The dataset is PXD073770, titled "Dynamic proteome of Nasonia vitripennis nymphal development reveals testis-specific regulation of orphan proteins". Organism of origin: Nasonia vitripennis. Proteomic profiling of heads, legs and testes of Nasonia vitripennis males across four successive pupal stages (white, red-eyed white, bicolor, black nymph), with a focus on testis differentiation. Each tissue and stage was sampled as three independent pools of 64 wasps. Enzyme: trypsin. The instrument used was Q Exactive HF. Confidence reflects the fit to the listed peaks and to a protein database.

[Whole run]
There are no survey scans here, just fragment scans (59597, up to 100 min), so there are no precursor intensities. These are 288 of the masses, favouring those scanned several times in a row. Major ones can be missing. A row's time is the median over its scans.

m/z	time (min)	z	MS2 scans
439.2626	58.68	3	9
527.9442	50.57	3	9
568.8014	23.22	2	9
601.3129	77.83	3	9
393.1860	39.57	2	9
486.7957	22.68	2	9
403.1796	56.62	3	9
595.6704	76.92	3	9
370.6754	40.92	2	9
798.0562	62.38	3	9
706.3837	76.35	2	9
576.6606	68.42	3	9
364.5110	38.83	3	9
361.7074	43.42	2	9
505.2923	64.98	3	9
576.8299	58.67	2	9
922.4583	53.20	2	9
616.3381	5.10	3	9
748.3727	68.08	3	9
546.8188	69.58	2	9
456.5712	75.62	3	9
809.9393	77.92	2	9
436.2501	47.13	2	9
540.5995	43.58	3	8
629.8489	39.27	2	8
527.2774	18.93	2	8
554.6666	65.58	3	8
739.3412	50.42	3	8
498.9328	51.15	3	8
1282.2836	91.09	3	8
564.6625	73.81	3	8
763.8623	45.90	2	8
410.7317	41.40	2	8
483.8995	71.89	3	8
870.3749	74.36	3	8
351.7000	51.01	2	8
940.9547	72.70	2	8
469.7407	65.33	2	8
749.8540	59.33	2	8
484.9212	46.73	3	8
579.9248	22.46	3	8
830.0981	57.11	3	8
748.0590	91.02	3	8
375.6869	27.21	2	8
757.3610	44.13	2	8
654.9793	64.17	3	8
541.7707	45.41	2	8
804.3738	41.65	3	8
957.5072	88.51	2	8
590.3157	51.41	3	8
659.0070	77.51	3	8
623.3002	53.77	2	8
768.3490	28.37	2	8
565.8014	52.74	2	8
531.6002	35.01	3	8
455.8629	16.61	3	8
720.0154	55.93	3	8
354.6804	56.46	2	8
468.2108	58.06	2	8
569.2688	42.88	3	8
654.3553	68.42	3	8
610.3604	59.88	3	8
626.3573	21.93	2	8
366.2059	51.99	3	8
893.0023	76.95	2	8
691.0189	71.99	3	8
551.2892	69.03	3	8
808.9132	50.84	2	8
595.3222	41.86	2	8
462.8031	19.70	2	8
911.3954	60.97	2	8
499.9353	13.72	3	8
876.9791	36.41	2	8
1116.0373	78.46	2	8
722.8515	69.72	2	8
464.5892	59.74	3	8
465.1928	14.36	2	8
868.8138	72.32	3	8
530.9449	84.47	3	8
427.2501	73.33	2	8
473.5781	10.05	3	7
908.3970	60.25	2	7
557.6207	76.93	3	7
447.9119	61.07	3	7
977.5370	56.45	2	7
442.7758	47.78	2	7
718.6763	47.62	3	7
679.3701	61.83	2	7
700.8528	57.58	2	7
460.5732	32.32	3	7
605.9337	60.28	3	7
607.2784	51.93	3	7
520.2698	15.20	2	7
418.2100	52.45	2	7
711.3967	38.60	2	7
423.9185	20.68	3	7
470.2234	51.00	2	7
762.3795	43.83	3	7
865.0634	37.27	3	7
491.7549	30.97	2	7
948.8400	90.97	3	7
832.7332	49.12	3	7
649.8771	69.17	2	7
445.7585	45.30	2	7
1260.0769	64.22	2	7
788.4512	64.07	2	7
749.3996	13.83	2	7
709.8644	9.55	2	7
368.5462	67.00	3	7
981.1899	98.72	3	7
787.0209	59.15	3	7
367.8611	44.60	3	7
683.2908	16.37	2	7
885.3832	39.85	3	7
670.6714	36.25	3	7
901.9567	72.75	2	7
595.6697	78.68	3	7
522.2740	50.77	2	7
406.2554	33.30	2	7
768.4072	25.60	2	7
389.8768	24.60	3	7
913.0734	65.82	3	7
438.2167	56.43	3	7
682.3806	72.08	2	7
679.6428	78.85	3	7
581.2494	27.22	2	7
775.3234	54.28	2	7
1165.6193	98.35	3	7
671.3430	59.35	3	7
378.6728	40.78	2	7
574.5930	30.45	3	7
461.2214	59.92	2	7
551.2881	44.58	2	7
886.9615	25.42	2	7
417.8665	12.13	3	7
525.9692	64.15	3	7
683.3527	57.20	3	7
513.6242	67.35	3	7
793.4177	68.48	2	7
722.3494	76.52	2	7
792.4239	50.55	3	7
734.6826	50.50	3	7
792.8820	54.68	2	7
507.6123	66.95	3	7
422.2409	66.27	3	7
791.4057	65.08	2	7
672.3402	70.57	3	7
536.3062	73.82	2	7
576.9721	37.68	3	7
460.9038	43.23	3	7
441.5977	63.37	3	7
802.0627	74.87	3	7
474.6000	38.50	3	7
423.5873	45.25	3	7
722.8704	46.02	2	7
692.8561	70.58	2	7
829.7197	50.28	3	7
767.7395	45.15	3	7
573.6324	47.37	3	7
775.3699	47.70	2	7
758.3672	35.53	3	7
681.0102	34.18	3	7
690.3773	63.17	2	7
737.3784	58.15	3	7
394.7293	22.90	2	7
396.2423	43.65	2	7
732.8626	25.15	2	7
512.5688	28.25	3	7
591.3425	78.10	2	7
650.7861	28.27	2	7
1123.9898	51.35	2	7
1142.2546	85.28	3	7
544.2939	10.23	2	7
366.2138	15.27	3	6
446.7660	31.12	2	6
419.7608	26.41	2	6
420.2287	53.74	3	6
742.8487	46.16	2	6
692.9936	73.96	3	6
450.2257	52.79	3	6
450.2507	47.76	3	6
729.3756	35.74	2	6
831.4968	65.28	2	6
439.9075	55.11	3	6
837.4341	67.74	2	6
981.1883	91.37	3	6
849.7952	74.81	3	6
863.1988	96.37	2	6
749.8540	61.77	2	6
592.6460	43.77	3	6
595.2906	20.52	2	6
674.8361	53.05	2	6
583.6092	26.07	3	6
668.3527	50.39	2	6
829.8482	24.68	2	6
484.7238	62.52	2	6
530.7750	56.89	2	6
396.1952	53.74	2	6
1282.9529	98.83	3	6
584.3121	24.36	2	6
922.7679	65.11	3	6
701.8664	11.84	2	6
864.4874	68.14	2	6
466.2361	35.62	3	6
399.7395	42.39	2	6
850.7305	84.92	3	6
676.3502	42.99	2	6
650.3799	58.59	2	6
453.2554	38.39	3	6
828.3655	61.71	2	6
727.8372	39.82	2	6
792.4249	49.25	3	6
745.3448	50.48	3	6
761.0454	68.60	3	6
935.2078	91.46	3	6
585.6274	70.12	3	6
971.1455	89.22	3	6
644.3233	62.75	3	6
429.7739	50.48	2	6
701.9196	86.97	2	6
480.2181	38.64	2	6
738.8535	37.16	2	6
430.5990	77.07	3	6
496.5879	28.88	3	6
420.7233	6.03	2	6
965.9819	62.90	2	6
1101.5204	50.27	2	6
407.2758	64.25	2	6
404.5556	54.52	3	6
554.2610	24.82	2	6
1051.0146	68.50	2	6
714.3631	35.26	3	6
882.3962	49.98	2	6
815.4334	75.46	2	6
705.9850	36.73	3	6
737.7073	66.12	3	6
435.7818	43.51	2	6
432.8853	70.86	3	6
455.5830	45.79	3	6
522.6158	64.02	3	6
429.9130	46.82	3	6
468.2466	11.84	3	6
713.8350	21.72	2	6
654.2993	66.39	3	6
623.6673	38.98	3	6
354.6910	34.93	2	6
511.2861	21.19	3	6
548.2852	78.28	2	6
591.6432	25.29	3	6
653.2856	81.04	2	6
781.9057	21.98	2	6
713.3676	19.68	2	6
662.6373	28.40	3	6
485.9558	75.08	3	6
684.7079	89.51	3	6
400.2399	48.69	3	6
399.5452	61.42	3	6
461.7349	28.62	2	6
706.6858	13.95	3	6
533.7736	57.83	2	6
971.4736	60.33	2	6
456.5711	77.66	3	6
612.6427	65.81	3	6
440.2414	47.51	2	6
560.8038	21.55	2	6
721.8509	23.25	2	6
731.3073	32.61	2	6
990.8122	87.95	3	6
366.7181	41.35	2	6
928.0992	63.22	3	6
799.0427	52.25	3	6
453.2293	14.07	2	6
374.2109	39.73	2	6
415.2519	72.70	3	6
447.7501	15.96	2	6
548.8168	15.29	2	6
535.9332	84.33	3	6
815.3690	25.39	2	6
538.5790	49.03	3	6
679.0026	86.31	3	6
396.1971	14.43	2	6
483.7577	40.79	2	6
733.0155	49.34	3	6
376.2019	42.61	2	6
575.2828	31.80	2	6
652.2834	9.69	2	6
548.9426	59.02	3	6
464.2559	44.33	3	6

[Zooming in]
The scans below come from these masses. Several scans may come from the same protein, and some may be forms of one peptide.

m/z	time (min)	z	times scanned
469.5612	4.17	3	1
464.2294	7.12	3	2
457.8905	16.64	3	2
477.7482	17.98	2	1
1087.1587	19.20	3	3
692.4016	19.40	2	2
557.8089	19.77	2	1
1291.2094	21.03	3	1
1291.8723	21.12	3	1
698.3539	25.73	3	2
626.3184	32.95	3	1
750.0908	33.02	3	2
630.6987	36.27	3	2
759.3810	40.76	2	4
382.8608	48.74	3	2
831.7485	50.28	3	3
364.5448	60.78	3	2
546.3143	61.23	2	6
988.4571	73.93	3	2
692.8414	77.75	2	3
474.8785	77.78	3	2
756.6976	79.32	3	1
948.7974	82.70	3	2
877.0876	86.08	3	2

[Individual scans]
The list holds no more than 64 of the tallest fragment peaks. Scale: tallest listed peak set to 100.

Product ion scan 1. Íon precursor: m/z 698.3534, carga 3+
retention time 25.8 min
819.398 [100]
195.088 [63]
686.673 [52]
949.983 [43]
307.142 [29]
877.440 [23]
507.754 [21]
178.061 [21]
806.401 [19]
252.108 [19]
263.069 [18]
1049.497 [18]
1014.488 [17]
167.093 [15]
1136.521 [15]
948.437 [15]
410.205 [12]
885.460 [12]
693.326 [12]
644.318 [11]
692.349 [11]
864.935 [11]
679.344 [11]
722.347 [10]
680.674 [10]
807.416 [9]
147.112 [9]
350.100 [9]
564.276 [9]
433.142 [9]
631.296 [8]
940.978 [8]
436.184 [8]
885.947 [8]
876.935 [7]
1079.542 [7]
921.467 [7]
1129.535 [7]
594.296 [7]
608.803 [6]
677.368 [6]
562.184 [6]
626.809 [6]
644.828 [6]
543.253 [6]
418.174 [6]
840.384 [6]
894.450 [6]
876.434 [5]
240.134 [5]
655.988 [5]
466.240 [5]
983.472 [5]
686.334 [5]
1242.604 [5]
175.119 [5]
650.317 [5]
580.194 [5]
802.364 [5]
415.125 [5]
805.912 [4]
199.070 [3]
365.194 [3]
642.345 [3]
What each peak is:
195.09  b(2)
949.98  y(16)++
307.14  y(2)
877.44  y(7)
507.75  y(8)++
806.40  y(6)
252.11  b(3)
1014.49  y(8)
167.09  a(2)
885.46  b(16)-NH3++
693.33  y(5)
644.32  b(12)++
692.35  precursor-H2O+++
864.94  y(14)++
679.34  y(17)+++
147.11  y(1)
564.28  y(4)
940.98  y(16)-H2O++
436.18  y(3)
1079.54  b(10)
921.47  y(15)++
1129.54  y(9)
594.30  b(6)
608.80  b(11)++
418.17  y(3)-H2O
466.24  b(5)
686.33  y(11)++
1242.60  y(10)
365.19  b(4)
Top candidate: GHGLTQKELDHALEKEC(+57.02)K, probability 99%
Protein: 97 kDa heat shock protein (A0A7M7H8Q3)

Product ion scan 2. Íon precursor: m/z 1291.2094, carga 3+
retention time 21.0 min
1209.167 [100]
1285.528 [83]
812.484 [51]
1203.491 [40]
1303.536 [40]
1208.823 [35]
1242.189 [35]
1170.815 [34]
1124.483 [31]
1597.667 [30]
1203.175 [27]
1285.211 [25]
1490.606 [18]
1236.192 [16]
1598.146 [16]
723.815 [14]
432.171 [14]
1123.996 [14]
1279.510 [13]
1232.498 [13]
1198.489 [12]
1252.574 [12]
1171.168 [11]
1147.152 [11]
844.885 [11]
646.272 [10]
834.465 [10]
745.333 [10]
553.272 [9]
What each peak is:
1285.53  precursor-NH3+++
1303.54  b(23)++
1124.48  b(20)++
1597.67  b(28)++
1285.21  precursor-H2O+++
1490.61  b(26)++
1252.57  b(11)
844.89  b(15)++
553.27  b(5)
Top candidate: TGEHKNQNSQQGHNQNN(+0.98)QSDNEDKMDVDSSAADVE, probability 15% or TGEHKNQNSQQGHNQN(+0.98)NQSDNEDKMDVDSSAADVE, probability 15% or TGEHKNQNSQQGHNQNNQSDN(+0.98)EDKMDVDSSAADVE, probability 10% or TGEHKNQNSQQGHNQNNQ(+0.98)SDNEDKMDVDSSAADVE, probability 5% or another sequence or form, probability 55%
Protein: 97 kDa heat shock protein (A0A7M7H8Q3), if the peptide is right

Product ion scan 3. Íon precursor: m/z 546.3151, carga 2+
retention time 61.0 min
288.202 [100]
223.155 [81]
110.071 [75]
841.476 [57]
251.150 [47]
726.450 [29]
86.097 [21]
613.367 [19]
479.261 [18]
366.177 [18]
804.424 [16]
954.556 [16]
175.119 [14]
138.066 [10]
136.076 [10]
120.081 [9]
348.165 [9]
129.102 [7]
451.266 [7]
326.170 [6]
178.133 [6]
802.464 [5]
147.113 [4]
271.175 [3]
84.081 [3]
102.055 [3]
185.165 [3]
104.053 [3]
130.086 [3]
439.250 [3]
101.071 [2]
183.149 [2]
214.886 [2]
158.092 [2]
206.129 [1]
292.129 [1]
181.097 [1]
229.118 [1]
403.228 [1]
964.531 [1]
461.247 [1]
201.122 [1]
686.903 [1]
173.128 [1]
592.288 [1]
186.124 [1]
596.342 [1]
What each peak is:
288.20  y(2)
223.16  a(2)
110.07  Imm-H
841.48  y(7)
251.15  b(2)
726.45  y(6)
86.10  Imm-L/I
613.37  y(5)
479.26  b(4)
366.18  b(3)
804.42  b(7)
954.56  y(8)
175.12  y(1)
348.17  b(3)-H2O
451.27  a(4)
326.17  int(DLP)
271.18  y(2)-NH3
158.09  y(1)-NH3
229.12  int(ID)
403.23  y(3)
461.25  b(4)-H2O
201.12  int(ID-CO)
596.34  y(5)-NH3
Top candidate: HIDLPIDIR, probability 99%
Protein: 97 kDa heat shock protein (A0A7M7H8Q3)

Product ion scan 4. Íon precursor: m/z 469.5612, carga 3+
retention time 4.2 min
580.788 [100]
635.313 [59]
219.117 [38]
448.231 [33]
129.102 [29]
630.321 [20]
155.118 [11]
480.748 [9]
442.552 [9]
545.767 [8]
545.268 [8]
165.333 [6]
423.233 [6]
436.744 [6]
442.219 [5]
What each peak is:
580.79  y(9)++
219.12  a(2)
448.23  precursor-CH4SO+++
630.32  y(10)++
480.75  y(7)++
545.77  y(8)++ iso1
545.27  y(8)++
423.23  y(6)++
Top candidate: M(+15.99)VAEDRQEKER, probability 99%
Protein: 97 kDa heat shock protein (A0A7M7H8Q3)

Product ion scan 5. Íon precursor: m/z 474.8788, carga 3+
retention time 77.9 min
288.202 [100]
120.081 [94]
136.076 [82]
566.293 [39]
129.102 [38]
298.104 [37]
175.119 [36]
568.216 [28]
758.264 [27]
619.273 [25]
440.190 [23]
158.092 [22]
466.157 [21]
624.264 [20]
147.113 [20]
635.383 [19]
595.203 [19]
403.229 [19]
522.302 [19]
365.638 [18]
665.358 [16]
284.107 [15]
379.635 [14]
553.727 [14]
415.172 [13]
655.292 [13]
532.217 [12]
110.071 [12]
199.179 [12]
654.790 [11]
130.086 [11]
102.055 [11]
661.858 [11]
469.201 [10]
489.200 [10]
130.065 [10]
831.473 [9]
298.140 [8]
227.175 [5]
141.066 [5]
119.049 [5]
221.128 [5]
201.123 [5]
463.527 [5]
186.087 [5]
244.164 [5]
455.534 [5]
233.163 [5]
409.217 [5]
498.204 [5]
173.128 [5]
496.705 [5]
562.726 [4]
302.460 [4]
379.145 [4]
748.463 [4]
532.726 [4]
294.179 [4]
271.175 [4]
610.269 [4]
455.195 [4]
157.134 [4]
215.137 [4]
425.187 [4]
What each peak is:
288.20  y(2)
136.08  Imm-Y
566.29  y(4)
175.12  y(1)
758.26  b(6)
619.27  y(9)++
158.09  a(2)
595.20  b(5)
403.23  y(3)
665.36  y(5)
553.73  y(8)-H2O++
655.29  y(10)++ iso1
654.79  y(10)++
102.06  Imm-E
469.20  precursor-NH3+++
489.20  y(7)-H2O++
186.09  b(2)
498.20  y(7)++
562.73  y(8)++
271.18  a(3)
610.27  y(9)-H2O++
Top candidate: NALEEYVYDLR with a calcium ion in place of two protons (+37.947 Da); the site is not settled, probability 90%
Protein: 97 kDa heat shock protein (A0A7M7H8Q3)

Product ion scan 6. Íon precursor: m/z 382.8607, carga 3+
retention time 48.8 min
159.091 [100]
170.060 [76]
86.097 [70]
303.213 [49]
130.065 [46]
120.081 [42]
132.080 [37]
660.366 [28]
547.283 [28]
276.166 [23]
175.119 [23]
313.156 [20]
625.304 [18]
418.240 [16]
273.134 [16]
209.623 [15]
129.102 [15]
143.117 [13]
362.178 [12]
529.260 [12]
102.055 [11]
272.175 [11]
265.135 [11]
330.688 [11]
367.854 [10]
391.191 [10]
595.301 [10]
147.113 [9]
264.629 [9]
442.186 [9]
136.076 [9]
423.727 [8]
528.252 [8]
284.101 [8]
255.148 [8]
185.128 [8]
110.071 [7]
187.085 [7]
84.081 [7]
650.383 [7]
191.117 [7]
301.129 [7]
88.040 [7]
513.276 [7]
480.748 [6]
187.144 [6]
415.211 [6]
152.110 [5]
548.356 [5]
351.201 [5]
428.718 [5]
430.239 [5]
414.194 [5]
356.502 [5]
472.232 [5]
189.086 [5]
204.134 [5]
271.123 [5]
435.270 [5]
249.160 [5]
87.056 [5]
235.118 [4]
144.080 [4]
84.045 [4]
What each peak is:
159.09  Imm-W
86.10  Imm-L/I
303.21  y(2)
660.37  y(5)
547.28  y(4)
175.12  y(1)
418.24  y(3)
273.13  a(2)
209.62  y(3)++
102.06  Imm-E
330.69  y(5)++
423.73  y(6)++
284.10  b(2)-NH3
84.08  Imm-K-NH3
301.13  b(2)
88.04  Imm-D
480.75  y(7)++
415.21  y(6)-NH3++
152.11  y(2)++
472.23  y(7)-NH3++
87.06  Imm-N
84.05  Imm-E-H2O
Top candidate: WNWLEDKR, probability 99%
Protein: 97 kDa heat shock protein (A0A7M7H8Q3)

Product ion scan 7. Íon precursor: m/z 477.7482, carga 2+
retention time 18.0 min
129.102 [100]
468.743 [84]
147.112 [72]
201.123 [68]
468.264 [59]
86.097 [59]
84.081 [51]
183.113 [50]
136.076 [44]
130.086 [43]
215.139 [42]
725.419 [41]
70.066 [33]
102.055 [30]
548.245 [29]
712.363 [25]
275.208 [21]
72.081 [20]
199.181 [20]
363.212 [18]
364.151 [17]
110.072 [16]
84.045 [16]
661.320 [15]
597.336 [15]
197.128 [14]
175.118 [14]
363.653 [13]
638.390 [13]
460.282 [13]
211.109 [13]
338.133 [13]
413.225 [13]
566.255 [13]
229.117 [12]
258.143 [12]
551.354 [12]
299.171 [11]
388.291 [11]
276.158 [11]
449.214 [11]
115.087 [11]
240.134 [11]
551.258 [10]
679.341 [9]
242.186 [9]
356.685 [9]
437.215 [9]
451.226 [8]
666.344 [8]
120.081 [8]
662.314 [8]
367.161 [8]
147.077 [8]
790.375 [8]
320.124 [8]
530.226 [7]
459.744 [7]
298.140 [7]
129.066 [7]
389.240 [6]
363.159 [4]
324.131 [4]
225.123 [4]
What each peak is:
129.10  y(1)-H2O
468.74  precursor-H2O++
147.11  y(1)
86.10  Imm-L/I
84.08  Imm-K-NH3
130.09  y(1)-NH3
215.14  a(2)
102.06  a(1)
548.25  b(5)-H2O
712.36  y(6)
110.07  Imm-H
84.05  Imm-E-H2O
597.34  y(5)
460.28  y(4)
413.23  y(7)++
566.26  b(5)
258.14  y(2)-H2O
299.17  y(5)++
276.16  y(2)
679.34  b(6)
356.69  y(6)++
437.22  int(LDHA)
790.38  b(7)-H2O
389.24  y(3)
324.13  int(DHA)
225.12  b(2)-H2O
Top candidate: ELDHALEK, probability 99%
Protein: 97 kDa heat shock protein (A0A7M7H8Q3)
Apparently also in the isolation window: EVSSYIKK [z=2] - b(2) 229.12, y(2) 275.21, y(3) 388.29, y(4) 551.35, y(5) 638.39, y(6) 725.42

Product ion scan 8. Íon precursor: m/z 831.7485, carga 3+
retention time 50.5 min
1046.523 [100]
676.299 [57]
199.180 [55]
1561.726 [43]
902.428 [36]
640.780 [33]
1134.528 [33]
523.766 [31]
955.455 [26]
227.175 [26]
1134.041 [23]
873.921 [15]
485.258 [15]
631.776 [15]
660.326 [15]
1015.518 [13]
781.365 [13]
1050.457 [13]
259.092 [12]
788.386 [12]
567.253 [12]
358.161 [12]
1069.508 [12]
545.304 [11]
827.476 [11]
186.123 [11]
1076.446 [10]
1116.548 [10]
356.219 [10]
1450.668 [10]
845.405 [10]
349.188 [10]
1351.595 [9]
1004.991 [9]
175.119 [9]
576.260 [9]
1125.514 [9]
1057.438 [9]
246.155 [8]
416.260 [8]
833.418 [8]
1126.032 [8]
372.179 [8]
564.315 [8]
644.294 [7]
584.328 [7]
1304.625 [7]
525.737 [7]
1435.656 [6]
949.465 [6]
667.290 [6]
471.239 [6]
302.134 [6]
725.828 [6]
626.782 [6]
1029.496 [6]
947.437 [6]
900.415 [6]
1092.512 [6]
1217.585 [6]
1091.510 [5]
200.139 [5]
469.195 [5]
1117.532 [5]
What each peak is:
199.18  a(2)
1561.73  y(14)
902.43  y(8)
955.46  y(17)++
227.18  b(2)
1134.04  y(20)++
873.92  y(16)++
485.26  b(4)
660.33  y(6)
1015.52  y(9)
781.37  y(14)++
259.09  int(EE)
788.39  y(7)
358.16  int(EEV)
1069.51  y(19)++
545.30  y(5)
186.12  int(GK)
1116.55  y(10)
356.22  b(3)
845.41  y(15)++
349.19  int(YGK)
1004.99  y(18)++
175.12  y(1)
1125.51  y(20)-NH3++
246.16  y(2)
416.26  y(4)
584.33  b(5)
1304.63  y(12)
Top candidate: LIEEVYGKPC(+57.02)STTLNQDEAVAR, probability 99%
Protein: 97 kDa heat shock protein (A0A7M7H8Q3)
Apparently also in the isolation window: SVEM(+15.99)HHEALTEAVPGDNVGFNVK [z=3] - y(5) 564.32, y(9) 949.47, y(10) 1046.52, b(9) 1050.46, b(12) 1351.60, b(13) 1450.67

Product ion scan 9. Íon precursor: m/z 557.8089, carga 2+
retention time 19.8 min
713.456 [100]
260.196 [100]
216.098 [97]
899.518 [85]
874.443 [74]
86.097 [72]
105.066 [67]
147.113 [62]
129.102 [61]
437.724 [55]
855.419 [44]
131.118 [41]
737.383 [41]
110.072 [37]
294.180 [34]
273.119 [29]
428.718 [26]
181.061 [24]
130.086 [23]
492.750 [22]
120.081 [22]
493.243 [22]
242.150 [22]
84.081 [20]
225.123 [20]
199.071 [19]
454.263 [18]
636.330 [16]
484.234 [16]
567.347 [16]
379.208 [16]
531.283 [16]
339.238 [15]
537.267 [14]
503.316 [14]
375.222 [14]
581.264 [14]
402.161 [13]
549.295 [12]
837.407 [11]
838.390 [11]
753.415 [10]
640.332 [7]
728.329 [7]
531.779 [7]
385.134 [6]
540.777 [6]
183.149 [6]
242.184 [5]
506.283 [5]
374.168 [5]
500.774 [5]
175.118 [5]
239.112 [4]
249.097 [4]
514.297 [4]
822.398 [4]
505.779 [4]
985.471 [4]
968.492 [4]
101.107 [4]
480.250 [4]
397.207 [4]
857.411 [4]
What each peak is:
713.46  y(6)
260.20  y(2)
216.10  b(2)
899.52  y(8)
86.10  Imm-L/I
147.11  y(1)
129.10  y(1)-H2O
855.42  b(8)
273.12  b(3)
130.09  y(1)-NH3
84.08  Imm-K-NH3
199.07  b(2)-NH3
454.26  int(PIKD)
567.35  int(PIKDL)
339.24  int(PIK)
503.32  y(4)
375.22  y(3)
402.16  b(4)
549.30  precursor-NH3++
837.41  b(8)-H2O
838.39  b(8)-NH3
385.13  b(4)-NH3
242.18  y(2)-H2O
374.17  a(4)
514.30  y(9)++
505.78  y(9)-NH3++
101.11  Imm-K
397.21  int(GEPI)
Top candidate: SQGEPIKDLK, probability 99%
Protein: 97 kDa heat shock protein (A0A7M7H8Q3)
Apparently also in the isolation window: IQHTVNEFK [z=2] - b(2) 242.15, y(2) 294.18, b(3) 379.21, y(4) 537.27, y(5) 636.33, y(6) 737.38, y(7) 874.44

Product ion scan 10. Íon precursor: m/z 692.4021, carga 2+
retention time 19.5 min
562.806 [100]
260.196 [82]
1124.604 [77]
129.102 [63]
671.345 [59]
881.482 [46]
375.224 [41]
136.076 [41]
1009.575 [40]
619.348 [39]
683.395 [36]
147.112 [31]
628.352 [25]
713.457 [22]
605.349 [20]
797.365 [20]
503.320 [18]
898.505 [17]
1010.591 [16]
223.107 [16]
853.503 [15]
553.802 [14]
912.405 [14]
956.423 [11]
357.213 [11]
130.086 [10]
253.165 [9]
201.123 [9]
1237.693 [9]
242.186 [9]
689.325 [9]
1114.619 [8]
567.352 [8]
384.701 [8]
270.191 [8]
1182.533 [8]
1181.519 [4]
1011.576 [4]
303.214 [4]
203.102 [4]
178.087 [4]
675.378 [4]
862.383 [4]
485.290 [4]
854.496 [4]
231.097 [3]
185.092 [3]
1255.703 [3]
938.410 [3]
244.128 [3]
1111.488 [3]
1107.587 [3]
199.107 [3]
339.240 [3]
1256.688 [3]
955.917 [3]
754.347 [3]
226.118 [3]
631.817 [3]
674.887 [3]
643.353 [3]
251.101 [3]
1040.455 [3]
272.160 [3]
Compared with scan 9, the neutral mass is about 269.19 Da heavier. The peaks in common include that scan's y(1), y(2), y(3), y(4) and y(6). Moved by the same mass: that scan's b(4) to 671.35 (b(6) here), b(8) to 1124.60 (b(10) here).
What each peak is:
562.81  b(10)++
260.20  y(2)
1124.60  b(10)
129.10  y(1)-H2O
671.35  b(6)
881.48  b(8)
375.22  y(3)
1009.58  b(9)
619.35  b(11)++
683.40  precursor-H2O++
147.11  y(1)
713.46  y(6)
503.32  y(4)
553.80  b(10)-H2O++
357.21  y(3)-H2O
130.09  y(1)-NH3
253.17  b(2)-NH3
1237.69  b(11)
242.19  y(2)-H2O
1114.62  y(10)
567.35  int(PIKDL)
384.70  b(7)++
270.19  b(2)
244.13  int(KD)
1107.59  b(10)-NH3
339.24  int(PIK)
643.35  a(6)
Top candidate: LRSQGEPIKDLK, probability 99%
Protein: 97 kDa heat shock protein (A0A7M7H8Q3)

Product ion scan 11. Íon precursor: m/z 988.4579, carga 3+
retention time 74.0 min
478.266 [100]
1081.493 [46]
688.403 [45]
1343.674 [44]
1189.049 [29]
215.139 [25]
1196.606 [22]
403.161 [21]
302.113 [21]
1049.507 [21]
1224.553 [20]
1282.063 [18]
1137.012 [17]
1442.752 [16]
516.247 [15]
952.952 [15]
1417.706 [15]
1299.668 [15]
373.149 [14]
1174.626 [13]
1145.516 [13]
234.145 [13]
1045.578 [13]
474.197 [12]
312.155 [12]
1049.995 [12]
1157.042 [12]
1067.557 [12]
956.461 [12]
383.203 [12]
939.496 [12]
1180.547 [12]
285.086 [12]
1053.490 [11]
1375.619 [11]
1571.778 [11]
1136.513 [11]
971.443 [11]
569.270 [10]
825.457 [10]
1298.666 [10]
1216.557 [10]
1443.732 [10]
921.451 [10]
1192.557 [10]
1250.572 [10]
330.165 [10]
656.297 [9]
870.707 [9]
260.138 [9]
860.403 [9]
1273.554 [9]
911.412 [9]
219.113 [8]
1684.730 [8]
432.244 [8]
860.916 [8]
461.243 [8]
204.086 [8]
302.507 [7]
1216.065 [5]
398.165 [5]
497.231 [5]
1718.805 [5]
What each peak is:
478.27  y(4)
1081.49  y(19)++
688.40  y(6)
1343.67  y(11)
1189.05  y(21)++
215.14  b(2)
1196.61  y(10)
403.16  int(TWD)
302.11  int(WD)
1224.55  y(22)++
1282.06  y(23)++
1137.01  y(20)-NH3++
1442.75  y(12)
516.25  b(4)
952.95  y(16)++
373.15  int(WDA)
1145.52  y(20)++
234.15  y(2)
474.20  int(TWDA)
1157.04  y(21)-CH4SO++
1067.56  y(9)
383.20  b(3)-H2O
939.50  y(8)
1180.55  y(21)-NH3++
1571.78  y(13)
1136.51  y(20)-H2O++
569.27  b(5)-H2O
825.46  y(7)
1216.56  y(22)-NH3++ iso1
1192.56  y(22)-CH4SO++
656.30  b(6)-H2O
1273.55  y(23)-NH3++
461.24  y(4)-NH3
1216.07  y(22)-NH3++
1718.81  y(14)
Top candidate: LTWDASQGEAGEM(+15.99)EVFEQNHPIPFSK, probability 99%
Protein: 97 kDa heat shock protein (A0A7M7H8Q3)

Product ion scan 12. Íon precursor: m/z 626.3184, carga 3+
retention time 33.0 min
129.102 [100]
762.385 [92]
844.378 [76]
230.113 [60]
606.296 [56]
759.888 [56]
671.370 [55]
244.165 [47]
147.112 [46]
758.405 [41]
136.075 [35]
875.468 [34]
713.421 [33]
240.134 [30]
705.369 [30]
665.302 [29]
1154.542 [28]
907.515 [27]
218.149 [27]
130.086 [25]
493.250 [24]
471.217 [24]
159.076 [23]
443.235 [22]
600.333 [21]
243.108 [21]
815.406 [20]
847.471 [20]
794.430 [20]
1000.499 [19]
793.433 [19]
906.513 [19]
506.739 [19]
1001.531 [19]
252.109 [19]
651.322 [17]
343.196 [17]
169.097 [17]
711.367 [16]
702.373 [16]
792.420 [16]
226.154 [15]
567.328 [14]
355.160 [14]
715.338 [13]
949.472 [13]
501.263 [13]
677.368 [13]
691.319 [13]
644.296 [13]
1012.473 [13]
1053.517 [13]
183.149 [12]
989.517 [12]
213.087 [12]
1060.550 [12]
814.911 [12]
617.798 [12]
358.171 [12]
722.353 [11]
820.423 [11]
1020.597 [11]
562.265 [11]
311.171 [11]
What each peak is:
129.10  y(1)-H2O
230.11  b(2)
606.30  y(9)++
759.89  y(12)++
147.11  y(1)
136.08  Imm-Y
130.09  y(1)-NH3
815.41  y(13)-NH3++
711.37  y(11)++
213.09  b(2)-NH3
814.91  y(13)-H2O++
358.17  b(3)
Top candidate: TQQPPIYC(+57.02)NQIRTEK picked at isotope +1, probability 85% or another sequence or form, probability 15%
Protein: 97 kDa heat shock protein (A0A7M7H8Q3)

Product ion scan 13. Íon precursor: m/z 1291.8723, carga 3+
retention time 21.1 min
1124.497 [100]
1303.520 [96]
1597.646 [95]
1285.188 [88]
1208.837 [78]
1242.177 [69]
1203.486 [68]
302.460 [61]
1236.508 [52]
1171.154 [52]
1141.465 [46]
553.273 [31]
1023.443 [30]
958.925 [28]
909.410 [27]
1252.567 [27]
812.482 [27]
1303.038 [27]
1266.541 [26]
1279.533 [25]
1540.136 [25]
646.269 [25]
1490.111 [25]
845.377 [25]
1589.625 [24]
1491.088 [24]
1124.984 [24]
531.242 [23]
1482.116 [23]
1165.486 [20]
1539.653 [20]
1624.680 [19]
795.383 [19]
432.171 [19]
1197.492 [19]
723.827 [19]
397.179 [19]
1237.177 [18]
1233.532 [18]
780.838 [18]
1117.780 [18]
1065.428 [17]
What each peak is:
1124.50  b(10)
1303.52  b(23)++
1597.65  b(28)++
1285.19  precursor-H2O+++
553.27  b(5)
1023.44  b(18)++
958.93  b(17)++
909.41  b(8)
1252.57  b(11)
1266.54  y(12)
1540.14  b(27)++
1482.12  y(27)++
1624.68  y(15)
795.38  b(7)
723.83  b(13)++
780.84  b(14)++
Top candidate: TGEHKNQNSQQGHNQNNQ(+0.98)SDNEDKMDVDSSAADVE picked at isotope +2, probability 20% or TGEHKNQNSQQGHNQNNQSDNEDKMDVDSSAADVE picked at isotope +3, probability 15% or TGEHKNQNSQQGHNQN(+0.98)NQSDNEDKMDVDSSAADVE picked at isotope +2, probability 15% or TGEHKNQNSQQGHNQ(+0.98)NNQSDNEDKMDVDSSAADVE picked at isotope +2, probability 15% or another sequence or form, probability 35%
Protein: 97 kDa heat shock protein (A0A7M7H8Q3), if the peptide is right

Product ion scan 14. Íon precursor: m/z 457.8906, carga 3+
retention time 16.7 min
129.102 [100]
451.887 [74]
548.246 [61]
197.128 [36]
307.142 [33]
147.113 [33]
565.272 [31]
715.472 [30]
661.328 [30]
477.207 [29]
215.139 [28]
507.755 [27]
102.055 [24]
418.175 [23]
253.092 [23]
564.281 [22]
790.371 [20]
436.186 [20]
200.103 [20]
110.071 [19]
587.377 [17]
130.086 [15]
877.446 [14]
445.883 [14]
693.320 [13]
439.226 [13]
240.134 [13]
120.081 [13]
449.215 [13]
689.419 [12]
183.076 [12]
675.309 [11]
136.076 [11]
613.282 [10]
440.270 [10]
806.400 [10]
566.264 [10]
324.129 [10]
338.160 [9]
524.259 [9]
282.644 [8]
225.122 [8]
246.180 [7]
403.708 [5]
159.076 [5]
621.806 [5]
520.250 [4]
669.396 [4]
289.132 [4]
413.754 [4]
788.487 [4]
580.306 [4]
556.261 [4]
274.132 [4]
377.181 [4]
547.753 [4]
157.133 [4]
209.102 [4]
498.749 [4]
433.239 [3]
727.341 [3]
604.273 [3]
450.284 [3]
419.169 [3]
Against scan 7, the neutral mass is about 417.17 Da heavier. Recurring here: that scan's b(5) and y(1). Shifted by that mass, divided by the ion's charge: that scan's y(2) to 693.32 (y(5) here), y(3) to 806.40 (y(6) here), y(4) to 877.45 (y(7) here), y(5)++ to 507.76 (y(8)++ here), y(6)++ to 565.27 (y(9)++ here).
What each peak is:
129.10  y(1)-H2O
451.89  precursor-H2O+++
548.25  b(5)-H2O
307.14  y(2)
147.11  y(1)
565.27  y(9)++
661.33  b(6)-H2O
477.21  b(4)-H2O
215.14  a(2)
507.76  y(8)++
102.06  a(1)
418.18  y(3)-H2O
253.09  int(DH)
564.28  y(4)
790.37  b(7)-H2O
436.19  y(3)
110.07  Imm-H
130.09  y(1)-NH3
877.45  y(7)
693.32  y(5)
439.23  y(7)++
675.31  y(5)-H2O
613.28  b(10)++
806.40  y(6)
566.26  b(5)
324.13  int(DHA)
338.16  y(5)-H2O++
524.26  b(9)-H2O++
282.64  y(4)++
225.12  b(2)-H2O
403.71  y(6)++
621.81  y(10)++
289.13  y(2)-H2O
556.26  y(9)-H2O++
274.13  y(4)-NH3++
377.18  y(9)+++
209.10  int(HA)
498.75  y(8)-H2O++
604.27  b(10)-H2O++
Top candidate: ELDHALEKEC(+57.02)K, probability 99%
Protein: 97 kDa heat shock protein (A0A7M7H8Q3)

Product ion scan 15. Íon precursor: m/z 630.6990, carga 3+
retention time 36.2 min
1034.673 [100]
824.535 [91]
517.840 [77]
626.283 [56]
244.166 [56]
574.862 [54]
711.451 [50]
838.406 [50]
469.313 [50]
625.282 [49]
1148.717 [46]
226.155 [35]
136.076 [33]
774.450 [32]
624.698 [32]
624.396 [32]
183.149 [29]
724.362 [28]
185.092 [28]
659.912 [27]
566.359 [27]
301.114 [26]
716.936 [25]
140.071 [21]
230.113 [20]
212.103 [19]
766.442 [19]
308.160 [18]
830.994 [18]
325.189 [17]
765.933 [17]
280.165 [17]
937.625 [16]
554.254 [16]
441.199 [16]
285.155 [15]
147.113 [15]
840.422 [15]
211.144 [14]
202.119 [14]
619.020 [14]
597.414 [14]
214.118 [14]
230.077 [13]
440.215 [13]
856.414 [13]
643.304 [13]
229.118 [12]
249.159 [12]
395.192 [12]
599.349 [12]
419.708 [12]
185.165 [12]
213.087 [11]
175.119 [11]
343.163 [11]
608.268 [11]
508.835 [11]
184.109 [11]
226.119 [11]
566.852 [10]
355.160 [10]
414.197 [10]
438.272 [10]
What each peak is:
1034.67  y(9)
824.54  y(7)
517.84  y(9)++
626.28  b(6)-NH3
244.17  y(2)
574.86  y(10)++
711.45  y(6)
838.41  b(8)-H2O
469.31  y(4)
1148.72  y(10)
226.16  y(2)-H2O
774.45  y(14)++
624.70  precursor-H2O+++
624.40  y(11)++
183.15  int(PI-CO)
724.36  b(7)-H2O
659.91  y(12)++
301.11  int(DNA)
716.94  y(13)++
230.11  b(2)
212.10  b(2)-H2O
766.44  y(14)-NH3++ iso1
830.99  y(15)++
325.19  b(3)-H2O
765.93  y(14)-NH3++
937.63  y(8)
554.25  b(5)-H2O
441.20  b(4)-NH3
285.16  int(NAV)
147.11  y(1)
211.14  int(PI)
202.12  a(2)
597.41  y(5)
214.12  int(VN)
230.08  int(DN)
440.22  b(4)-H2O
856.41  b(8)
643.30  b(6)
229.12  int(LD)
213.09  b(2)-NH3
343.16  int(LDN)
414.20  int(LDNA)
438.27  int(NPIL)
Top candidate: QTLDNAVNPILNKPKPK, probability 99%
Protein: 97 kDa heat shock protein (A0A7M7H8Q3)

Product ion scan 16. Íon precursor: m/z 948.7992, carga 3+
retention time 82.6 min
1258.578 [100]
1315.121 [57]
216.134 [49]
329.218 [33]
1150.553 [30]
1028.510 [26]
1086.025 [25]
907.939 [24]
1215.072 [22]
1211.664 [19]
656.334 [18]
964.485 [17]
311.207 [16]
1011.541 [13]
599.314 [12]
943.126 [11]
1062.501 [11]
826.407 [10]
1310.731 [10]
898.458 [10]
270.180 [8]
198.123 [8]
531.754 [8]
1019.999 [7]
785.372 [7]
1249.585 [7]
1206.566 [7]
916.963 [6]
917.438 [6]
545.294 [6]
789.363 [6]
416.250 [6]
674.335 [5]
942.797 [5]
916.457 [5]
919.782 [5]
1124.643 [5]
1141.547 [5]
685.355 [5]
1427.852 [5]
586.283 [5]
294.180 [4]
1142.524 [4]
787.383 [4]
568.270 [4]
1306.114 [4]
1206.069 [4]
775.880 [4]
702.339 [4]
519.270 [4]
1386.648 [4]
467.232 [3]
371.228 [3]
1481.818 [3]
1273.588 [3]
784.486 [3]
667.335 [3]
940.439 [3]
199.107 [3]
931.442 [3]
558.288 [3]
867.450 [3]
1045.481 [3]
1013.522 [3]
What each peak is:
1258.58  y(20)++
1315.12  y(21)++
216.13  b(2)
329.22  b(3)
1150.55  y(18)++
1028.51  y(16)++
1086.03  y(17)++
907.94  y(14)++
1215.07  y(19)++
656.33  b(6)-H2O
964.49  y(15)++
311.21  b(3)-H2O
943.13  precursor-NH3+++
1062.50  y(8)
826.41  y(13)++
198.12  b(2)-H2O
531.75  y(8)++
1020.00  y(16)-NH3++
1249.59  y(20)-H2O++
1206.57  y(19)-NH3++
545.29  b(5)
789.36  b(7)
416.25  b(4)
674.34  b(6)
942.80  precursor-H2O+++
919.78  y(22)+++
1141.55  y(18)-H2O++
787.38  y(6)-NH3
1306.11  y(21)-H2O++
1206.07  y(19)-H2O++
775.88  y(12)++
519.27  y(4)
467.23  y(7)++
1273.59  y(10)-NH3
199.11  b(2)-NH3
1045.48  y(8)-NH3
Top candidate: SKISEEDQLYTFILDEEREALC(+57.02)R, probability 99%
Protein: 97 kDa heat shock protein (A0A7M7H8Q3)

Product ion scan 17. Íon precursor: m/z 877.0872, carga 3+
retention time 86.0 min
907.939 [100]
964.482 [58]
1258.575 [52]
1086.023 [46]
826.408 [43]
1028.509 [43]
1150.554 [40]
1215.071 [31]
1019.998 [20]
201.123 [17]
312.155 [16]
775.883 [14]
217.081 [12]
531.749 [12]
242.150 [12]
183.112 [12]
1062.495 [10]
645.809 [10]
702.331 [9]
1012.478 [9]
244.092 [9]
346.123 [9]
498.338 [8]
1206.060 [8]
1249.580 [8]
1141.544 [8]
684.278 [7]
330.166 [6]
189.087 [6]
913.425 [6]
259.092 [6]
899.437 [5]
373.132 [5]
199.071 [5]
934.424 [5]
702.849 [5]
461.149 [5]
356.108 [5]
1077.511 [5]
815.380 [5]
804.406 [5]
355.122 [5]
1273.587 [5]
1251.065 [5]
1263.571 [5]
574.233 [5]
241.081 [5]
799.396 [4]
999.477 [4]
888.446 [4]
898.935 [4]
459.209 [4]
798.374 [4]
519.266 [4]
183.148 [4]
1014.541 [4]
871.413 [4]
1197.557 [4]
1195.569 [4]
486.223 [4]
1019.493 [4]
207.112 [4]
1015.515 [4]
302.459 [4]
Relative to scan 16, this peptide measures about 215.14 Da lighter. The peaks in common include that scan's y(13)++, y(14)++, y(15)++, y(16)++, y(17)++, y(18)++, y(19)++ and y(20)++. Moved by the same mass: that scan's b(5) to 330.17 (b(3) here), b(6) to 459.21 (b(4) here), b(7) to 574.23 (b(5) here).
What each peak is:
907.94  y(14)++
964.48  y(15)++
1258.58  y(20)++
1086.02  y(17)++
826.41  y(13)++
1028.51  y(16)++
1150.55  y(18)++
1215.07  y(19)++
1020.00  y(16)-NH3++
201.12  b(2)
312.16  b(3)-H2O
775.88  y(12)++
217.08  int(SE)
531.75  y(8)++
242.15  int(QL)
183.11  b(2)-H2O
1062.50  y(8)
645.81  y(10)++
244.09  int(DQ)
346.12  int(SEE)
1206.06  y(19)-H2O++
1249.58  y(20)-H2O++
1141.54  y(18)-H2O++
684.28  b(6)-H2O
330.17  b(3)
189.09  int(SE-CO)
259.09  int(EE)
899.44  y(14)-NH3++
373.13  int(EDQ)
199.07  int(SE-H2O)
461.15  int(SEED)
1077.51  y(17)-NH3++
815.38  b(7)
804.41  y(6)
355.12  int(EDQ-H2O)
1273.59  y(10)-NH3
574.23  b(5)
241.08  int(EE-H2O)
898.94  y(14)-H2O++
459.21  b(4)
519.27  y(4)
871.41  precursor-NH3+++
1019.49  y(16)-H2O++
Top candidate: ISEEDQLYTFILDEEREALC(+57.02)R, probability 99%
Protein: 97 kDa heat shock protein (A0A7M7H8Q3)

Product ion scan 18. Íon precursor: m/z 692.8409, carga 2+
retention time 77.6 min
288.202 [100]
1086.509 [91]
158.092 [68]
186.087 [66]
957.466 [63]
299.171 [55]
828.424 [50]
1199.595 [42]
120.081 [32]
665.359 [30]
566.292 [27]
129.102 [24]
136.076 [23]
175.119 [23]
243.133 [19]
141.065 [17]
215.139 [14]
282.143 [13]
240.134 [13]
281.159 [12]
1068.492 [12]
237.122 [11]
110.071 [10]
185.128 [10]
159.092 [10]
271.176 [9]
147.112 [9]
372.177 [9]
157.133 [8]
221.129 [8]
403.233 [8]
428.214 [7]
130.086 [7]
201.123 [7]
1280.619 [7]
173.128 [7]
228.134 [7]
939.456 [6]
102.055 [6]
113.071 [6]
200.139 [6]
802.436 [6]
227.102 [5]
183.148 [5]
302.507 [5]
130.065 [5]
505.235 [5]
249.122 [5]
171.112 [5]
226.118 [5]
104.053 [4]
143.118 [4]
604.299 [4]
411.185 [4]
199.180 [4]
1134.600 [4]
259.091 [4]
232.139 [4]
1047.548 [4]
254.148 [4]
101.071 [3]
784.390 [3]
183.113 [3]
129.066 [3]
Relative to scan 5, the neutral mass is about 37.95 Da lighter. Recurring here: scan 5's b(2), y(1), y(2), y(3), y(4) and y(5).
What each peak is:
288.20  y(2)
1086.51  y(8)
158.09  a(2)
186.09  b(2)
957.47  y(7)
299.17  b(3)
828.42  y(6)
1199.60  y(9)
665.36  y(5)
566.29  y(4)
136.08  Imm-Y
175.12  y(1)
243.13  int(LE)
215.14  int(LE-CO)
282.14  b(3)-NH3
281.16  b(3)-H2O
1068.49  y(8)-H2O
185.13  int(AL)
271.18  a(3)
372.18  int(LEE)
157.13  int(AL-CO)
403.23  y(3)
428.21  b(4)
939.46  y(7)-H2O
102.06  Imm-E
411.19  b(4)-NH3
259.09  int(EE)
Top candidate: NALEEYVYDLR, probability 99%
Protein: 97 kDa heat shock protein (A0A7M7H8Q3)

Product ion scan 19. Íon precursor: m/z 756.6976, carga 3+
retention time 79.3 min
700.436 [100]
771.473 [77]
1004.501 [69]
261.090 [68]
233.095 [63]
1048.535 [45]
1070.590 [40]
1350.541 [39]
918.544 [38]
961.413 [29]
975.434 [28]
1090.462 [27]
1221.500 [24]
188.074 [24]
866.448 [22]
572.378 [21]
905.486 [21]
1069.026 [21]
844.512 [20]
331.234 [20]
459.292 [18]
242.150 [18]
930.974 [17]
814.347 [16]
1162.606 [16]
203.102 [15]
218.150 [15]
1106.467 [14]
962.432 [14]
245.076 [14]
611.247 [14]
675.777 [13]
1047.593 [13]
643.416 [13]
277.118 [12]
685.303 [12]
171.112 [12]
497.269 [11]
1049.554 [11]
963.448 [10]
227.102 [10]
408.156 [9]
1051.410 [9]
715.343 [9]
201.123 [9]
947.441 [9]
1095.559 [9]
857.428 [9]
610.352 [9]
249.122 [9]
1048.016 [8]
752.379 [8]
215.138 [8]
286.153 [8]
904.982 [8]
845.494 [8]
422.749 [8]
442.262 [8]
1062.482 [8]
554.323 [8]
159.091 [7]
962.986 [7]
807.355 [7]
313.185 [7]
What each peak is:
700.44  y(7)
771.47  y(8)
1004.50  y(19)++
261.09  b(2)
233.10  a(2)
1350.54  b(12)
918.54  y(9)
975.43  b(9)
1221.50  b(11)
866.45  y(17)++
572.38  y(5)
1069.03  y(20)++
331.23  y(3)
459.29  y(4)
242.15  int(LQ)
930.97  y(18)++
1162.61  y(11)
218.15  y(2)
1106.47  b(10)
245.08  int(DE)
611.25  b(11)++
675.78  b(12)++
1047.59  y(10)
643.42  y(6)
277.12  int(EF)
408.16  b(3)
201.12  y(2)-NH3
947.44  a(9)
857.43  y(17)-H2O++
249.12  int(EF-CO)
442.26  y(4)-NH3
807.36  b(7)
313.19  int(ALQ)
Top candidate: MEFEGRGPAMDEFAGALQLAK, probability 99%
Protein: 97 kDa heat shock protein (A0A7M7H8Q3)

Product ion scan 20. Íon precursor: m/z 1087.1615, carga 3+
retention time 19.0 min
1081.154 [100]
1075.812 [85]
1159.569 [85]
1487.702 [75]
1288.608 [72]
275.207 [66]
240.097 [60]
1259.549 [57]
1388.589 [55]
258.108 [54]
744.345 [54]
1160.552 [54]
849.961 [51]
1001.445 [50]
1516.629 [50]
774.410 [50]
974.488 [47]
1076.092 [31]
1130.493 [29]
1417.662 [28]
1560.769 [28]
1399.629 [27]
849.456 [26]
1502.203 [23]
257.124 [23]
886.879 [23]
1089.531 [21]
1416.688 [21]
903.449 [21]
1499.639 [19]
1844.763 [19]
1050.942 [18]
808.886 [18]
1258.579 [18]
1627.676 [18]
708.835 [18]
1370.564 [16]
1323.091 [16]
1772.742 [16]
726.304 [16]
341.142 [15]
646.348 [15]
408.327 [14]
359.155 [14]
What each peak is:
1081.15  precursor-H2O+++
1159.57  y(10)
1487.70  y(13)
1288.61  y(11)
275.21  y(2)
240.10  b(2)-H2O
1259.55  b(10)
1388.59  b(11)
258.11  b(2)
744.35  y(13)++
1001.45  b(8)
1516.63  b(12)
774.41  y(6)
974.49  y(8)
1130.49  b(9)
1399.63  y(12)-NH3
257.12  int(QQ)
886.88  b(14)++
1416.69  y(12)
903.45  y(7)
1050.94  b(17)++
1258.58  y(21)++
1627.68  b(13)-NH3
708.84  y(12)++
1370.56  b(11)-H2O
1323.09  y(22)++
1772.74  b(14)
726.30  b(6)-H2O
341.14  b(3)-H2O
646.35  y(5)
359.16  b(3)
Top candidate: EQTQQEKEEEEQQQAQEANAEQQQDKK, probability 99%
Protein: 97 kDa heat shock protein (A0A7M7H8Q3)

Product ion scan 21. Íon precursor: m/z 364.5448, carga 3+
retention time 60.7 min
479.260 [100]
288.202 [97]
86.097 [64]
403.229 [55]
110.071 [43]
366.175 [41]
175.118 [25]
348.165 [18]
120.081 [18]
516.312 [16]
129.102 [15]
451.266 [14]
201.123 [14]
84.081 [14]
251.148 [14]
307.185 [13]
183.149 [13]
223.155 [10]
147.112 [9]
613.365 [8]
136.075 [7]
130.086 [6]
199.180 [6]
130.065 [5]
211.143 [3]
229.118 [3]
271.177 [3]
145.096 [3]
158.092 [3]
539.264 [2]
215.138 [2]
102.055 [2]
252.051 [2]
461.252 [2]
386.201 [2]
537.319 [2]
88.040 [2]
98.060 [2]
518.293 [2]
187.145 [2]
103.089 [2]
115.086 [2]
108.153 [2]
Same neutral mass as scan 3, in a different charge state and at about the same time. Recurring here: that scan's b(2), b(3), b(4), y(1), y(2), y(3) and y(5).
What each peak is:
479.26  b(4)
288.20  y(2)
86.10  Imm-L/I
403.23  y(3)
110.07  Imm-H
366.18  b(3)
175.12  y(1)
348.17  b(3)-H2O
516.31  y(4)
451.27  a(4)
201.12  int(ID-CO)
251.15  b(2)
307.19  y(5)++
183.15  int(LP-CO)
223.16  a(2)
613.37  y(5)
211.14  int(LP)
229.12  int(ID)
271.18  y(2)-NH3
158.09  y(1)-NH3
461.25  b(4)-H2O
386.20  y(3)-NH3
88.04  Imm-D
Top candidate: HIDLPIDIR, probability 99%
Protein: 97 kDa heat shock protein (A0A7M7H8Q3)

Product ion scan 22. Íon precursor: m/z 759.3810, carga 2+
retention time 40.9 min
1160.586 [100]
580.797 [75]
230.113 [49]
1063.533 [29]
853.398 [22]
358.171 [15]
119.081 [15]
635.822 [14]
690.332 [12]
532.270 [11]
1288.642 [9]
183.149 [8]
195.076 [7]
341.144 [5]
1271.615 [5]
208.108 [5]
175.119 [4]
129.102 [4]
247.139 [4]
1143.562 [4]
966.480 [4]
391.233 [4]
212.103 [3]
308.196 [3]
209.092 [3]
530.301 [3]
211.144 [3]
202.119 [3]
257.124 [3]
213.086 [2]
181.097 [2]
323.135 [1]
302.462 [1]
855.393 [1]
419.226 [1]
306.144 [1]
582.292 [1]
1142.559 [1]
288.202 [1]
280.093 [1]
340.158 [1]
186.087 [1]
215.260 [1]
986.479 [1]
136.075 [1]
What each peak is:
1160.59  y(9)
580.80  y(9)++
230.11  b(2)
1063.53  y(8)
853.40  y(6)
358.17  b(3)
690.33  y(5)
532.27  y(8)++
1288.64  y(10)
183.15  int(PI-CO)
341.14  b(3)-NH3
1271.62  y(10)-NH3
175.12  y(1)
1143.56  y(9)-NH3
966.48  y(7)
212.10  b(2)-H2O
308.20  int(PPI)
530.30  y(4)
211.14  int(PI)
202.12  a(2)
257.12  int(QQ)
213.09  b(2)-NH3
288.20  y(2)
340.16  b(3)-H2O
136.08  Imm-Y
Top candidate: TQQPPIYC(+57.02)NQIR, probability 99%
Protein: 97 kDa heat shock protein (A0A7M7H8Q3)

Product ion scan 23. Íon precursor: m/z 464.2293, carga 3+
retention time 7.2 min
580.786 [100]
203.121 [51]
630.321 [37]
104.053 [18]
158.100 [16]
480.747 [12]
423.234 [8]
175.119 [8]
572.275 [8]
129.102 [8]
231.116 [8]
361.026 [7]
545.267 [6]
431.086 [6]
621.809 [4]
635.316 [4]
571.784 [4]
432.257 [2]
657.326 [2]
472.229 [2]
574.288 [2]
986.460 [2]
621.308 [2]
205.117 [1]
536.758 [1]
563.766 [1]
Against scan 4, this peptide measures about 16.00 Da lighter. Shared peaks include scan 4's y(6)++, y(7)++, y(8)++, y(9)++ and y(10)++.
What each peak is:
580.79  y(9)++
203.12  a(2)
630.32  y(10)++
104.05  Imm-M
480.75  y(7)++
423.23  y(6)++
175.12  y(1)
572.28  y(9)-NH3++
231.12  b(2)
545.27  y(8)++
621.81  y(10)-NH3++
571.78  y(9)-H2O++
432.26  y(3)
472.23  y(7)-NH3++
536.76  y(8)-NH3++
Top candidate: MVAEDRQEKER, probability 99%
Protein: 97 kDa heat shock protein (A0A7M7H8Q3)

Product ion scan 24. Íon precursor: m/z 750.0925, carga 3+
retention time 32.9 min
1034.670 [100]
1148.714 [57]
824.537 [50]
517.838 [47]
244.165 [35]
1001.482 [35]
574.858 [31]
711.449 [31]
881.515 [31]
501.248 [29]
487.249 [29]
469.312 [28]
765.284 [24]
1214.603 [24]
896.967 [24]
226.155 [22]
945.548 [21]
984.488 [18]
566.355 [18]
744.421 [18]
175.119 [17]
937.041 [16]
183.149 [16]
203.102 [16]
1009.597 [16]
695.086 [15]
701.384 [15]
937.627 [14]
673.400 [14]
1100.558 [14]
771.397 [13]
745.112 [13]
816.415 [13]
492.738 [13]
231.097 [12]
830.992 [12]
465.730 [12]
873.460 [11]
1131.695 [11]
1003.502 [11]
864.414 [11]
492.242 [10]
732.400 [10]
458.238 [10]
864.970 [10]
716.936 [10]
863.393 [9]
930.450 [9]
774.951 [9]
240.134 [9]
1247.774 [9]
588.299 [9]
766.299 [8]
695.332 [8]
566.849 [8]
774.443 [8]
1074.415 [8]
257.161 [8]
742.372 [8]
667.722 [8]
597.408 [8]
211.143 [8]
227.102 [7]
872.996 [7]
Relative to scan 15, this peptide measures about 358.18 Da heavier. Shared peaks include scan 15's y(8), y(9), y(9)++, y(10), y(10)++, y(13)++, y(14)++ and y(15)++. Shifted by that mass: that scan's b(2) to 588.30 (b(5) here), b(6) to 1001.48 (b(9) here), b(8) to 1214.60 (b(11) here).
What each peak is:
1034.67  y(9)
1148.71  y(10)
824.54  y(7)
517.84  y(9)++
244.17  y(2)
1001.48  b(9)
574.86  y(10)++
711.45  y(6)
881.52  y(16)++
501.25  b(9)++
487.25  b(4)
469.31  y(4)
1214.60  b(11)
226.16  y(2)-H2O
945.55  y(17)++
744.42  precursor-NH3+++
937.04  y(17)-NH3++
183.15  int(PI-CO)
203.10  a(2)
1009.60  y(18)++
701.38  b(6)
937.63  y(8)
673.40  y(18)+++
1100.56  b(10)
816.42  b(7)
492.74  b(9)-NH3++
231.10  b(2)
830.99  y(15)++
465.73  b(8)++
1131.70  y(10)-NH3
492.24  b(9)-H2O++
716.94  y(13)++
930.45  b(8)
774.95  y(14)++ iso1
1247.77  y(11)
588.30  b(5)
774.44  y(14)++
257.16  int(KQ)
597.41  y(5)
211.14  int(PI)
873.00  y(16)-NH3++
Top candidate: TEKQTLDNAVNPILNKPKPK, probability 99%
Protein: 97 kDa heat shock protein (A0A7M7H8Q3)

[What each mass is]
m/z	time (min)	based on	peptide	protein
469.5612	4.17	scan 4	M(+15.99)VAEDRQEKER	97 kDa heat shock protein (A0A7M7H8Q3)
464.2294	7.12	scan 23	MVAEDRQEKER	97 kDa heat shock protein (A0A7M7H8Q3)
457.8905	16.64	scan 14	ELDHALEKEC(+57.02)K	97 kDa heat shock protein (A0A7M7H8Q3)
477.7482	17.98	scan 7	ELDHALEK	97 kDa heat shock protein (A0A7M7H8Q3)
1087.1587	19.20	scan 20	EQTQQEKEEEEQQQAQEANAEQQQDKK	97 kDa heat shock protein (A0A7M7H8Q3)
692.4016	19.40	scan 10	LRSQGEPIKDLK	97 kDa heat shock protein (A0A7M7H8Q3)
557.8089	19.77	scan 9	SQGEPIKDLK	97 kDa heat shock protein (A0A7M7H8Q3)
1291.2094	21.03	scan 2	TGEHKNQNSQQGHNQNN(+0.98)QSDNEDKMDVDSSAADVE (only a guess)	97 kDa heat shock protein (A0A7M7H8Q3), if the peptide is right
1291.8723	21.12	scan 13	TGEHKNQNSQQGHNQNNQ(+0.98)SDNEDKMDVDSSAADVE picked at isotope +2 (only a guess)	97 kDa heat shock protein (A0A7M7H8Q3), if the peptide is right
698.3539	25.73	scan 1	GHGLTQKELDHALEKEC(+57.02)K	97 kDa heat shock protein (A0A7M7H8Q3)
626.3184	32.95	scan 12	TQQPPIYC(+57.02)NQIRTEK picked at isotope +1	97 kDa heat shock protein (A0A7M7H8Q3)
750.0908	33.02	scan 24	TEKQTLDNAVNPILNKPKPK	97 kDa heat shock protein (A0A7M7H8Q3)
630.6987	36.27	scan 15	QTLDNAVNPILNKPKPK	97 kDa heat shock protein (A0A7M7H8Q3)
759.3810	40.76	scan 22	TQQPPIYC(+57.02)NQIR	97 kDa heat shock protein (A0A7M7H8Q3)
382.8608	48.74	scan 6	WNWLEDKR	97 kDa heat shock protein (A0A7M7H8Q3)
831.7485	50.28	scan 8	LIEEVYGKPC(+57.02)STTLNQDEAVAR	97 kDa heat shock protein (A0A7M7H8Q3)
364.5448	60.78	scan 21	HIDLPIDIR	97 kDa heat shock protein (A0A7M7H8Q3)
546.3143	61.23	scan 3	HIDLPIDIR	97 kDa heat shock protein (A0A7M7H8Q3)
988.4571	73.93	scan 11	LTWDASQGEAGEM(+15.99)EVFEQNHPIPFSK	97 kDa heat shock protein (A0A7M7H8Q3)
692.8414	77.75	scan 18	NALEEYVYDLR	97 kDa heat shock protein (A0A7M7H8Q3)
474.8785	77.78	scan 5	NALEEYVYDLR plus a calcium ion in place of two protons (+37.947 Da), site not determined	97 kDa heat shock protein (A0A7M7H8Q3)
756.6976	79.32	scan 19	MEFEGRGPAMDEFAGALQLAK	97 kDa heat shock protein (A0A7M7H8Q3)
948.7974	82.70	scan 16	SKISEEDQLYTFILDEEREALC(+57.02)R	97 kDa heat shock protein (A0A7M7H8Q3)
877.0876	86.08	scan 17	ISEEDQLYTFILDEEREALC(+57.02)R	97 kDa heat shock protein (A0A7M7H8Q3)

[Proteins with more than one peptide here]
- Scans 1, 3, 4, 5, 6, 7, 8, 9, 10, 11, 12, 14, 15, 16, 17, 18, 19, 20, 21, 22, 23 and 24: 19 peptides of 97 kDa heat shock protein (A0A7M7H8Q3). These scans cover residues 356-377, 407-432, 503-529, 595-632, 637-670, 698-730, 766-773 and 782-813 of its 859 residues. Scans 2 and 13 may belong here too.